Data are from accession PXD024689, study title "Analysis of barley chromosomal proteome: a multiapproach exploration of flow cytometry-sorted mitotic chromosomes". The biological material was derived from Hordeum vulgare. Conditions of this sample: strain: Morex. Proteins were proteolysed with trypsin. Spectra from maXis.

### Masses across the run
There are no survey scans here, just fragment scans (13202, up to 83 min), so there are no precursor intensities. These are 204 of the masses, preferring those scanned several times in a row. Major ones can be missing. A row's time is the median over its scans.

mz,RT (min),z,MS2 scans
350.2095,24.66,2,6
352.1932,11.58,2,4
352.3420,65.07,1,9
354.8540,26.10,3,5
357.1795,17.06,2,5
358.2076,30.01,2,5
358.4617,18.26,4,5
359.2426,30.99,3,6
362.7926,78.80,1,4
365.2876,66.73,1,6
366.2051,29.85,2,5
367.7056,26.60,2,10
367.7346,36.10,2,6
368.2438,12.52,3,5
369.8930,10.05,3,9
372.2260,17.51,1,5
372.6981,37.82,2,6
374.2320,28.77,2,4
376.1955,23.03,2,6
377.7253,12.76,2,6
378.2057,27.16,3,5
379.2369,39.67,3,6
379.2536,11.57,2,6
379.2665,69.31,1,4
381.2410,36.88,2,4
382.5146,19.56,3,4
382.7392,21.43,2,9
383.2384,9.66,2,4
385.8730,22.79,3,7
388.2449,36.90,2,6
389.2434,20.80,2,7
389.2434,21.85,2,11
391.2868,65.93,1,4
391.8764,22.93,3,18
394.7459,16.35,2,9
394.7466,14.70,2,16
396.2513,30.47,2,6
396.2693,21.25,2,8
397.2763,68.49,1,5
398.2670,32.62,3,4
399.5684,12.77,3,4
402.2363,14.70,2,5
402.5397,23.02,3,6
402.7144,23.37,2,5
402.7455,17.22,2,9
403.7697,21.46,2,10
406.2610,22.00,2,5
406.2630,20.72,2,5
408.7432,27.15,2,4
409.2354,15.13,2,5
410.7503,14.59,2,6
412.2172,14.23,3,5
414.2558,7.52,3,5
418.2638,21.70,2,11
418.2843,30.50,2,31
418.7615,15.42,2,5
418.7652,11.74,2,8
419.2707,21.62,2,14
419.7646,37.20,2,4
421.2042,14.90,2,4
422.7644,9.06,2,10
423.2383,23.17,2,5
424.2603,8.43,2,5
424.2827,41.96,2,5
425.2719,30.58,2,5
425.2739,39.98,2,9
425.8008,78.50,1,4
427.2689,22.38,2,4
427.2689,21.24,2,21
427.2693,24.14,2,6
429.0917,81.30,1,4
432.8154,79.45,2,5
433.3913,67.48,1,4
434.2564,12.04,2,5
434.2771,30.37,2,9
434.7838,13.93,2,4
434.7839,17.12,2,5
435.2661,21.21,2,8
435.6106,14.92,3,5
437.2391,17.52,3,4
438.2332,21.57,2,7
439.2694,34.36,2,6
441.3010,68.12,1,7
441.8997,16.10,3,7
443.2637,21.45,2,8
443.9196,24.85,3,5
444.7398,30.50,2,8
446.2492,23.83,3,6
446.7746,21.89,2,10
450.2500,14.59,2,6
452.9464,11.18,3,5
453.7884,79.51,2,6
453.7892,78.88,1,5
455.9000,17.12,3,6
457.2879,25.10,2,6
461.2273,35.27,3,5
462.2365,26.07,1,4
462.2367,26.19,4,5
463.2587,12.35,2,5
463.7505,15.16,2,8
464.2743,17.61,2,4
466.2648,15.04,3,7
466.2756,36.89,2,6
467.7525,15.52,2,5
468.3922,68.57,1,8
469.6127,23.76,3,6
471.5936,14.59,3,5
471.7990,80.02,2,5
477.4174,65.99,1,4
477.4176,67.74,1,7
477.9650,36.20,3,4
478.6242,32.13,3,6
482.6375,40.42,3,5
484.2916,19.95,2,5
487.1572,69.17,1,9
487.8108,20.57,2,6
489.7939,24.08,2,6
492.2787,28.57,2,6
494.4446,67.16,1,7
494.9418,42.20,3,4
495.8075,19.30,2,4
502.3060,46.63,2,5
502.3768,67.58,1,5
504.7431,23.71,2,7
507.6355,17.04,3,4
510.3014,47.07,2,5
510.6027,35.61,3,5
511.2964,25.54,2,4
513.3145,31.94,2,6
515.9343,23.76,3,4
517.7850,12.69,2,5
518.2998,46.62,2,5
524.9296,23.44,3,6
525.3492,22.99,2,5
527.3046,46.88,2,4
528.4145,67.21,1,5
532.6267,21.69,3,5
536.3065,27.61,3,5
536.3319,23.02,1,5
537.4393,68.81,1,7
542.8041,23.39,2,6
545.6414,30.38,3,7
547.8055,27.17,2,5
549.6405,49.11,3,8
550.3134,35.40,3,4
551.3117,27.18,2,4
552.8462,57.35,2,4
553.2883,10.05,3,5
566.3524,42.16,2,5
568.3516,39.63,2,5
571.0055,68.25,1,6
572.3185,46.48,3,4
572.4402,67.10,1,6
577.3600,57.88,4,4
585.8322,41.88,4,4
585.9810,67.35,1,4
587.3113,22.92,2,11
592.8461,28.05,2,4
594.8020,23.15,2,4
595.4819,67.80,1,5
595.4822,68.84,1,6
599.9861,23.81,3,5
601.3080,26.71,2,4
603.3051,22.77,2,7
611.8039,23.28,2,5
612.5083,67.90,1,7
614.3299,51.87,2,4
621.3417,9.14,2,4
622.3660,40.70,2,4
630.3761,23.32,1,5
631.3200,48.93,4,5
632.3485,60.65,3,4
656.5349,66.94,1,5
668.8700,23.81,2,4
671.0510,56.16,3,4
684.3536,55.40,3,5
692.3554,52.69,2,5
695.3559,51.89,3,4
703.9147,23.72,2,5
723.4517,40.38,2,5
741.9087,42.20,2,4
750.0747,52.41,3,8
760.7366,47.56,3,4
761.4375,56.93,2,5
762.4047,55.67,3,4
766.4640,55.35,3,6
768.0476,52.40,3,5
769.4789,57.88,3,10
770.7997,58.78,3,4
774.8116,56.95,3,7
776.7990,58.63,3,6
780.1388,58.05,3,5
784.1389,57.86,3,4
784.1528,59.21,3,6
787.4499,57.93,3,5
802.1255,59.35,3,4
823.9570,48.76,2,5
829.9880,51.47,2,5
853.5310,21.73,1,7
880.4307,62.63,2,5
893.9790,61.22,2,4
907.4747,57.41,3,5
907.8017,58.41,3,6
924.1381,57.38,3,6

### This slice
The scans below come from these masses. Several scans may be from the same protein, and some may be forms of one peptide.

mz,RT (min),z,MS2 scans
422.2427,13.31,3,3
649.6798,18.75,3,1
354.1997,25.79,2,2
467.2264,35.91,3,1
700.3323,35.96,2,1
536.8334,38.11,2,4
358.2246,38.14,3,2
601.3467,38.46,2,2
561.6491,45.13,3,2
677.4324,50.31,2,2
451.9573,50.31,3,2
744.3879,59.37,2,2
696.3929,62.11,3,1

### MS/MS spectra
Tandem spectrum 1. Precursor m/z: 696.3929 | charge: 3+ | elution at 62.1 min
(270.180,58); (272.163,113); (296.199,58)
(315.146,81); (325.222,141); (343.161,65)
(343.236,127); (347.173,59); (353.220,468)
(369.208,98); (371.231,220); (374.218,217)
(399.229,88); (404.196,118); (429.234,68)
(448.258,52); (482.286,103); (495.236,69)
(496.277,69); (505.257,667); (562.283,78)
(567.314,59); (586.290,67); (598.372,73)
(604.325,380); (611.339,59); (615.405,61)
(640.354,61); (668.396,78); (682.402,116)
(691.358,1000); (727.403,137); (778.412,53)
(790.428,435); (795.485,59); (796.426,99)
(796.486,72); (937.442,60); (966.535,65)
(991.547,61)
Marked peaks: 374.22 (y3) | 505.26 (y4) | 604.33 (y5) | 691.36 (y6) | 790.43 (y7) | 272.16 (b3) | 371.23 (b4) | 668.40 (b7) | 353.22 (b4-18) | 966.54 (b11-18) | 343.24 (a4)
Putative peptide: LASVPSLTGSAISLVSVMQAR (confidence 90%)

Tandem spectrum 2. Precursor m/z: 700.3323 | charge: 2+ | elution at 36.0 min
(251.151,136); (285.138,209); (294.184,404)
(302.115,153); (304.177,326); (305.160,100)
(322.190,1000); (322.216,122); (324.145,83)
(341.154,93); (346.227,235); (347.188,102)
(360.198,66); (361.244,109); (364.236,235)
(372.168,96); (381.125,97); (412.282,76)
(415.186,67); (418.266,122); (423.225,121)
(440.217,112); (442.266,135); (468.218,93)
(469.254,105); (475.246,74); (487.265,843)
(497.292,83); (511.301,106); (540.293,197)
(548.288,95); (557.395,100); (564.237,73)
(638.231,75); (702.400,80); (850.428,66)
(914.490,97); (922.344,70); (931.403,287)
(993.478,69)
Marked peaks: 294.18 (y2) | 423.23 (y3) | 931.40 (y8) | 322.19 (b3) | 469.25 (b4) | 540.29 (b5) | 304.18 (b3-18) | 381.13 (internal-C(cam)GY)
Putative peptide: ALHFAC(cam)GYGEFK (confidence 90%)

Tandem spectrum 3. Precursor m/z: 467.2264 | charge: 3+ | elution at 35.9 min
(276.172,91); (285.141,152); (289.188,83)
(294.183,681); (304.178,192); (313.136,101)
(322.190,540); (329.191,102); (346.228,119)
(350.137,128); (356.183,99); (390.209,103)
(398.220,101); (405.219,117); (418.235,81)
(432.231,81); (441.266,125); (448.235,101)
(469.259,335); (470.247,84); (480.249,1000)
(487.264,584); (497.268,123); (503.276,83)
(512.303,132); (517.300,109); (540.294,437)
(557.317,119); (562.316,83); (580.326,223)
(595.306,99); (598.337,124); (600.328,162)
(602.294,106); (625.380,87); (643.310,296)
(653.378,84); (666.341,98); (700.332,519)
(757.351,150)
Same neutral mass as scan 2, at another charge and at about the same time. Recurring here: that scan's b3, b4, b5 and y2.
Marked peaks: 294.18 (y2) | 480.25 (y4) | 643.31 (y5) | 322.19 (b3) | 469.26 (b4) | 540.29 (b5) | 700.33 (b6) | 757.35 (b7) | 276.17 (y2-18) | 405.22 (y3-18) | 304.18 (b3-18) | 441.27 (a4) | 512.30 (a5) | 350.14 (internal-YGE) | 398.22 (internal-LHF)
Putative peptide: ALHFAC(cam)GYGEFK (confidence 99%)

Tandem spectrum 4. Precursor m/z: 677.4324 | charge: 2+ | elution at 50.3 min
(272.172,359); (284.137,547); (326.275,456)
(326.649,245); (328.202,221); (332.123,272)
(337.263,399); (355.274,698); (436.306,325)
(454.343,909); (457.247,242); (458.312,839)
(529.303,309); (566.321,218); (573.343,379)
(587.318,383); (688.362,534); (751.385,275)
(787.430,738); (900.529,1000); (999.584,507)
Marked peaks: 458.31 (y4) | 573.34 (y5) | 688.36 (y6) | 787.43 (y7) | 900.53 (y8) | 999.58 (y9) | 355.27 (b3) | 454.34 (b4) | 328.20 (y3-17) | 337.26 (b3-18)
Putative peptide: KLLVLVDDLAVR (confidence 99%)

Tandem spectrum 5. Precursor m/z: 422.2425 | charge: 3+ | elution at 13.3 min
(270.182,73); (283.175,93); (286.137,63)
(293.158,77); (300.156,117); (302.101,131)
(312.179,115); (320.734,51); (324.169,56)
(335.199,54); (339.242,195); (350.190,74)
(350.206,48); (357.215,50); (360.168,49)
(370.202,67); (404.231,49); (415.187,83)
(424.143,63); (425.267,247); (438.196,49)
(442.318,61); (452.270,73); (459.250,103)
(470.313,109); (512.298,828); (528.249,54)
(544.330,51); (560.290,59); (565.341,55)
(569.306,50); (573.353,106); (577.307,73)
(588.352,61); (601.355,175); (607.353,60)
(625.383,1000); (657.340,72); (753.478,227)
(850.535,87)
Marked peaks: 312.18 (y2) | 425.27 (y3) | 512.30 (y4) | 625.38 (y5) | 753.48 (y6) | 850.54 (y7) | 300.16 (b3) | 415.19 (b4) | 302.10 (internal-ADD) | 339.24 (internal-PKL)
Putative peptide: LADDPKLSLHR (confidence 99%)

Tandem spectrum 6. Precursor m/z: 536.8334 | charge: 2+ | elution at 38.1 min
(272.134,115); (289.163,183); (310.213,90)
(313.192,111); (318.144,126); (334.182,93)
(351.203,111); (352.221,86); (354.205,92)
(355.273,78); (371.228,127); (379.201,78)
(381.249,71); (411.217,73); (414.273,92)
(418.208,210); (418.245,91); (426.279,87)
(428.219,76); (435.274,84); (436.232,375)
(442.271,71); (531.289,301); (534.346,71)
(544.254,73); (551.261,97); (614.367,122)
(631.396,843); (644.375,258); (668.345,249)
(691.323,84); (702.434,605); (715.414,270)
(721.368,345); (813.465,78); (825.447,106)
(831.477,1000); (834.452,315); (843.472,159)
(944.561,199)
Marked peaks: 435.27 (y3) | 534.35 (y4) | 631.40 (y5) | 702.43 (y6) | 831.48 (y7) | 944.56 (y8) | 371.23 (b3) | 442.27 (b4) | 418.25 (y3-17) | 614.37 (y5-17) | 813.47 (y7-18) | 354.21 (b3-17) | 414.27 (a4) | 310.21 (internal-PVL) | 381.25 (internal-APVL)
Putative peptide: KIEAPVLFR (confidence 99%)
Probably mixed in: LLQALIENR, charge 2, m/z 535.33; its peaks: 289.16 (y2) | 418.21 (y3) | 531.29 (y4) | 644.38 (y5) | 715.41 (y6) | 843.47 (y7)

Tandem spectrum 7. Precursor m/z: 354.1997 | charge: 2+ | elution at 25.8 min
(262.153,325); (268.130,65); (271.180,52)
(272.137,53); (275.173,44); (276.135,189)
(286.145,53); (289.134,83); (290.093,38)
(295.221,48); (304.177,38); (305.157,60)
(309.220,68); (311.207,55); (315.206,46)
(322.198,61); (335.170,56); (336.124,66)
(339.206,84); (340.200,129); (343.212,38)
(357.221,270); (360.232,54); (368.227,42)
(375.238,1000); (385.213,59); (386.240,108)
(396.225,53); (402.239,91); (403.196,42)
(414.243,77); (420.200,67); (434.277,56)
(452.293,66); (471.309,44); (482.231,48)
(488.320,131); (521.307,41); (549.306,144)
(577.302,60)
Marked peaks: 262.15 (y2) | 375.24 (y3) | 276.14 (b3) | 357.22 (y3-18) | 414.24 (y4-18)
Putative peptide: GAFGLSR (confidence 50%); alternatively none of these (confidence 50%)

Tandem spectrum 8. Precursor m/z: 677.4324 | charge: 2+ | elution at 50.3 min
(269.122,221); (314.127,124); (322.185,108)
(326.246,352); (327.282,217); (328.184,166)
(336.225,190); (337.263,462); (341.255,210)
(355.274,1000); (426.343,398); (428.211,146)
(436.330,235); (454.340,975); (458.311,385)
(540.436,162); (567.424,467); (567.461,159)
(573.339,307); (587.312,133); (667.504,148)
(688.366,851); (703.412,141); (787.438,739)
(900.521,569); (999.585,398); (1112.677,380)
The same precursor as scan 4 and at about the same time. Shared peaks include scan 4's b3, b4, y4, y5, y6, y7, y8 and y9.
Marked peaks: 458.31 (y4) | 573.34 (y5) | 688.37 (y6) | 787.44 (y7) | 900.52 (y8) | 999.59 (y9) | 1112.68 (y10) | 355.27 (b3) | 454.34 (b4) | 567.42 (b5) | 337.26 (b3-18) | 436.33 (b4-18) | 327.28 (a3) | 426.34 (a4) | 326.25 (internal-LLV)
Putative peptide: KLLVLVDDLAVR (confidence 99%)

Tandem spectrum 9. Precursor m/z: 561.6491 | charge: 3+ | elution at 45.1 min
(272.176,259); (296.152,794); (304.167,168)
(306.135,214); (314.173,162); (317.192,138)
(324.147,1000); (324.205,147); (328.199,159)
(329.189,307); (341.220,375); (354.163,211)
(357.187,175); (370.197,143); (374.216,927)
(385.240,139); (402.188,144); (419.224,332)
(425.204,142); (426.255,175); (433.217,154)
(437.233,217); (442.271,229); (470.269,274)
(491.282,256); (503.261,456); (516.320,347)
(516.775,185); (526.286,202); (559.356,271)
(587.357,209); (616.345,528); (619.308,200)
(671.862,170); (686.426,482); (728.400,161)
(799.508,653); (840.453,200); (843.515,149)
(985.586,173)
Marked peaks: 317.19 (y3) | 374.22 (y4) | 503.26 (y5) | 616.35 (y6) | 437.23 (y8^2+) | 671.86 (y12^2+) | 728.40 (y13^2+) | 341.22 (b3) | 470.27 (b4) | 357.19 (y4-17) | 442.27 (a4) | 314.17 (internal-IEA)
Putative peptide: VQIEALRQELEGAAR (confidence 99%)

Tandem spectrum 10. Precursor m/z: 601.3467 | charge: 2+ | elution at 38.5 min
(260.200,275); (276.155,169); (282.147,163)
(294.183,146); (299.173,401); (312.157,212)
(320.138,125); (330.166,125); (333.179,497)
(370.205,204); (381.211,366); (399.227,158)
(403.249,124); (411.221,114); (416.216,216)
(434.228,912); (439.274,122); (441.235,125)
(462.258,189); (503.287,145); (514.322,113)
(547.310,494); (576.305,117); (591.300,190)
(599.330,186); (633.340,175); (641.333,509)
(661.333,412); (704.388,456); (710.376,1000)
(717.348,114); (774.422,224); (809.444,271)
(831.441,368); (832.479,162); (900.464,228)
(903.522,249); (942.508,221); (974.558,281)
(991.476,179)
Marked peaks: 260.20 (y2) | 462.26 (y4) | 591.30 (y5) | 704.39 (y6) | 832.48 (y7) | 903.52 (y8) | 974.56 (y9) | 299.17 (b3) | 282.15 (b3-17) | 312.16 (internal-LES-18) | 330.17 (internal-LES)
Putative peptide: NLAAKLESDLK (confidence 99%)

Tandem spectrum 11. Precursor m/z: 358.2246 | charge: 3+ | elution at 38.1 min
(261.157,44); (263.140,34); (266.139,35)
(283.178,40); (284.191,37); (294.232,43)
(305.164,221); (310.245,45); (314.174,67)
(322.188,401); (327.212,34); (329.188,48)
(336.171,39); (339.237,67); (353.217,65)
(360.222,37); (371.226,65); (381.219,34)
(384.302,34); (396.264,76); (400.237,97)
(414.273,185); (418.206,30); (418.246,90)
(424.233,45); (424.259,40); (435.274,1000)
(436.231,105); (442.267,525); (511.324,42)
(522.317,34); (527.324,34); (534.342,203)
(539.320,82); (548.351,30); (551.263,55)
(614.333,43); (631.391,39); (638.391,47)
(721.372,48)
The same neutral mass as scan 6, in a different charge state and at about the same time. Shared peaks include that scan's b3, b4, y3, y4 and y5.
Marked peaks: 322.19 (y2) | 435.27 (y3) | 534.34 (y4) | 631.39 (y5) | 371.23 (b3) | 442.27 (b4) | 539.32 (b5) | 638.39 (b6) | 305.16 (y2-17) | 418.25 (y3-17) | 353.22 (b3-18) | 424.26 (b4-18) | 261.16 (b5-18^2+) | 414.27 (a4) | 511.32 (a5) | 314.17 (internal-IEA)
Putative peptide: KIEAPVLFR (confidence 99%)

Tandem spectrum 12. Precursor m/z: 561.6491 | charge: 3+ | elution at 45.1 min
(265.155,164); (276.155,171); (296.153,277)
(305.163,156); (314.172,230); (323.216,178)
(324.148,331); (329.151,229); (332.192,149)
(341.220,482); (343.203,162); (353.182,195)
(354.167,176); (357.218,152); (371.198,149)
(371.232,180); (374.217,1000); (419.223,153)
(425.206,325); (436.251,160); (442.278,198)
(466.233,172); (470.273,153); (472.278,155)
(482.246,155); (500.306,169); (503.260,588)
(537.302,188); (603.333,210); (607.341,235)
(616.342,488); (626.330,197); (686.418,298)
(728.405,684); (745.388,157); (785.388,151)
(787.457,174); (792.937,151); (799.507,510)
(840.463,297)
Same precursor as scan 9 and at about the same time. Recurring here: scan 9's b3, y4, y5, y6 and y13^2+.
Marked peaks: 374.22 (y4) | 503.26 (y5) | 616.34 (y6) | 745.39 (y7) | 607.34 (y11^2+) | 728.41 (y13^2+) | 341.22 (b3) | 314.17 (internal-IEA) | 470.27 (internal-EALR)
Putative peptide: VQIEALRQELEGAAR (confidence 99%)

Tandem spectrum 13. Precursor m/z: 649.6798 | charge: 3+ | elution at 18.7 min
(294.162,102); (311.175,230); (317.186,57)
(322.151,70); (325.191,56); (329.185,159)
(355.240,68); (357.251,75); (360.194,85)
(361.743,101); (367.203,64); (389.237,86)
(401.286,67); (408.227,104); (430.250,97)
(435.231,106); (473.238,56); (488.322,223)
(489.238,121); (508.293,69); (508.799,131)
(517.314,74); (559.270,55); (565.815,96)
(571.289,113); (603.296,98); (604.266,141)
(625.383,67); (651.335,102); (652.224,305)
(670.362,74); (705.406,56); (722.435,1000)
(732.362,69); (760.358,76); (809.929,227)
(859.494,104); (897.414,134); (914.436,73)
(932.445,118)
Marked peaks: 401.29 (y3) | 488.32 (y4) | 625.38 (y5) | 722.44 (y6) | 859.49 (y7) | 430.25 (y7^2+) | 508.29 (y9^2+) | 565.82 (y10^2+) | 809.93 (y14^2+) | 329.19 (b3) | 932.45 (b8) | 705.41 (y6-17) | 311.18 (b3-18) | 408.23 (b4-18) | 571.29 (b5-18) | 670.36 (b6-18) | 914.44 (b8-18) | 322.15 (internal-PHS) | 360.19 (internal-PYV) | 489.24 (internal-PYVE) | 604.27 (internal-PYVED)
Putative peptide: EAKPYVEDGVHPHSLIR (confidence 99%)

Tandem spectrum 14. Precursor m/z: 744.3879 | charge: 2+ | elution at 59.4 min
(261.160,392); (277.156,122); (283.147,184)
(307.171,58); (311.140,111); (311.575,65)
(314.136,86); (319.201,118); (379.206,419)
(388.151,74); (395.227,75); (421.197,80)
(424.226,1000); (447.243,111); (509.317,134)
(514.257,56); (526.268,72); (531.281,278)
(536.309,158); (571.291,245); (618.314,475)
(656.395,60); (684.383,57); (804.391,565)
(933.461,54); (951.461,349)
Marked peaks: 319.20 (y3) | 531.28 (y5) | 618.31 (y6) | 804.39 (y7) | 951.46 (y8) | 261.16 (b2) | 424.23 (b3) | 684.38 (b5) | 514.26 (y5-17) | 933.46 (y8-18) | 277.16 (internal-YI) | 283.15 (internal-FY-28) | 311.14 (internal-FY) | 314.14 (internal-PDT) | 447.24 (internal-IFW) | 571.29 (internal-FYIF)
Putative peptide: IFYIFWSPDTAK (confidence 99%)

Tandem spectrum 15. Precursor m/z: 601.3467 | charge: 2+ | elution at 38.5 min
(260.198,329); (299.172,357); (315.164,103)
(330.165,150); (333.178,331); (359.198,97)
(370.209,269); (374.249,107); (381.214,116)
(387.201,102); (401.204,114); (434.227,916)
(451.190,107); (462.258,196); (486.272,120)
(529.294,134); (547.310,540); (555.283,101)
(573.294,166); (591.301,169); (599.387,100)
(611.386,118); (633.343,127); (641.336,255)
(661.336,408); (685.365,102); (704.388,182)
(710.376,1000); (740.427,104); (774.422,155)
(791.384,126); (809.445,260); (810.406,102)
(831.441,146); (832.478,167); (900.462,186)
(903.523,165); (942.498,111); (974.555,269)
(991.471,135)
The same precursor as scan 10 and at about the same time. Recurring here: that scan's b3, y2, y4, y5, y6, y7, y8 and y9.
Marked peaks: 260.20 (y2) | 462.26 (y4) | 591.30 (y5) | 704.39 (y6) | 832.48 (y7) | 903.52 (y8) | 974.56 (y9) | 299.17 (b3) | 370.21 (b4) | 611.39 (b6) | 740.43 (b7) | 942.50 (b9) | 573.29 (y5-18) | 809.45 (b8-18) | 330.17 (internal-LES)
Putative peptide: NLAAKLESDLK (confidence 99%)

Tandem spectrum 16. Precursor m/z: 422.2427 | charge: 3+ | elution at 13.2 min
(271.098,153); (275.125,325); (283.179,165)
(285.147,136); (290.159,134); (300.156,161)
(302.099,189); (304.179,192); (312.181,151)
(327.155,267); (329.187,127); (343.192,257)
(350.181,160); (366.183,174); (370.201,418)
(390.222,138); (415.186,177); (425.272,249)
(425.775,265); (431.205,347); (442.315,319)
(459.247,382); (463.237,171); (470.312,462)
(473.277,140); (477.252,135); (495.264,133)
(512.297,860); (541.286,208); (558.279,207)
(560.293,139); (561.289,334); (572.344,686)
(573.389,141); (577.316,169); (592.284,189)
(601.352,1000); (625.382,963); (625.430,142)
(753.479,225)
The same precursor as scan 5 and at about the same time. Recurring here: that scan's b3, b4, y2, y4, y5 and y6.
Marked peaks: 312.18 (y2) | 512.30 (y4) | 625.38 (y5) | 753.48 (y6) | 425.78 (y7^2+) | 300.16 (b3) | 415.19 (b4) | 302.10 (internal-ADD)
Putative peptide: LADDPKLSLHR (confidence 99%)

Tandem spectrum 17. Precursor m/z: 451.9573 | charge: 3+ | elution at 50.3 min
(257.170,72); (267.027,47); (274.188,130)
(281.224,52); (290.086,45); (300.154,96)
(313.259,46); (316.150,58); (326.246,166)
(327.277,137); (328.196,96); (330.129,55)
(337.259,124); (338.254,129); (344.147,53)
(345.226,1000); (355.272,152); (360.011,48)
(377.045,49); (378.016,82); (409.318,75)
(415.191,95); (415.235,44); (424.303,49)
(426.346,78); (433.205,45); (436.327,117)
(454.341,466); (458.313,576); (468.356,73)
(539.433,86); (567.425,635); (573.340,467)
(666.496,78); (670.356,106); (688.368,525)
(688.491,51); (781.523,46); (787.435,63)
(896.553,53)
The same neutral mass as scan 4, at another charge and at about the same time. Recurring here: that scan's b3, b4, y4, y5, y6 and y7.
Marked peaks: 274.19 (y2) | 345.23 (y3) | 458.31 (y4) | 573.34 (y5) | 688.37 (y6) | 787.44 (y7) | 355.27 (b3) | 454.34 (b4) | 567.43 (b5) | 666.50 (b6) | 781.52 (b7) | 896.55 (b8) | 328.20 (y3-17) | 670.36 (y6-18) | 337.26 (b3-18) | 436.33 (b4-18) | 327.28 (a3) | 426.35 (a4) | 539.43 (a5) | 326.25 (internal-LLV) | 330.13 (internal-VDD) | 344.15 (internal-DDL)
Putative peptide: KLLVLVDDLAVR (confidence 99%)

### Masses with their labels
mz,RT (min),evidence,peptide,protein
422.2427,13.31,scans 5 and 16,LADDPKLSLHR,Dolichyl-diphosphooligosaccharide--protein glycosyltransferase 48 kDa subunit (F2DGR9)
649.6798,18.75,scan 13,EAKPYVEDGVHPHSLIR,T-complex protein 1 subunit eta (A0A8I6YBK2)
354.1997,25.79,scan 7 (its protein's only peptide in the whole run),GAFGLSR (only a guess),"Predicted protein (F2EB17), if the peptide is right (rests on one peptide)"
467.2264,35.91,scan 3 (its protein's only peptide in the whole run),ALHFAC(cam)GYGEFK,STI1/HOP DP domain-containing protein (A0A8I6YCK7) (rests on one peptide)
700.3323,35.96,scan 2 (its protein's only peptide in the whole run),ALHFAC(cam)GYGEFK,STI1/HOP DP domain-containing protein (A0A8I6YCK7) (rests on one peptide)
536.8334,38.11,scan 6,KIEAPVLFR,Dolichyl-diphosphooligosaccharide--protein glycosyltransferase 48 kDa subunit (F2DGR9)
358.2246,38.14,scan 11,KIEAPVLFR,Dolichyl-diphosphooligosaccharide--protein glycosyltransferase 48 kDa subunit (F2DGR9)
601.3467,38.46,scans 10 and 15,NLAAKLESDLK,Predicted protein (F2EL68)
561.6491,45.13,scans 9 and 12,VQIEALRQELEGAAR,Predicted protein (F2EL68)
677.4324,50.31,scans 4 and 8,KLLVLVDDLAVR,Dolichyl-diphosphooligosaccharide--protein glycosyltransferase 48 kDa subunit (F2DGR9)
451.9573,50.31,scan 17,KLLVLVDDLAVR,Dolichyl-diphosphooligosaccharide--protein glycosyltransferase 48 kDa subunit (F2DGR9)
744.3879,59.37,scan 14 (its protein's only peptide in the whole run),IFYIFWSPDTAK,Predicted protein (F2DY31) (rests on one peptide)
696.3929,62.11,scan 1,LASVPSLTGSAISLVSVMQAR,Dolichyl-diphosphooligosaccharide--protein glycosyltransferase 48 kDa subunit (F2DGR9)

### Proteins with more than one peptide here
- Scans 1, 4, 5, 6, 8, 11, 16 and 17: 4 peptides of Dolichyl-diphosphooligosaccharide--protein glycosyltransferase 48 kDa subunit (F2DGR9). These scans cover residues 33-44, 65-75, 178-186 and 218-238 of its 438 residues.
- Scans 9, 10, 12 and 15: 2 peptides of Predicted protein (LOC123395601, F2EL68). These scans cover residues 777-791 and 812-822 of its 929 residues.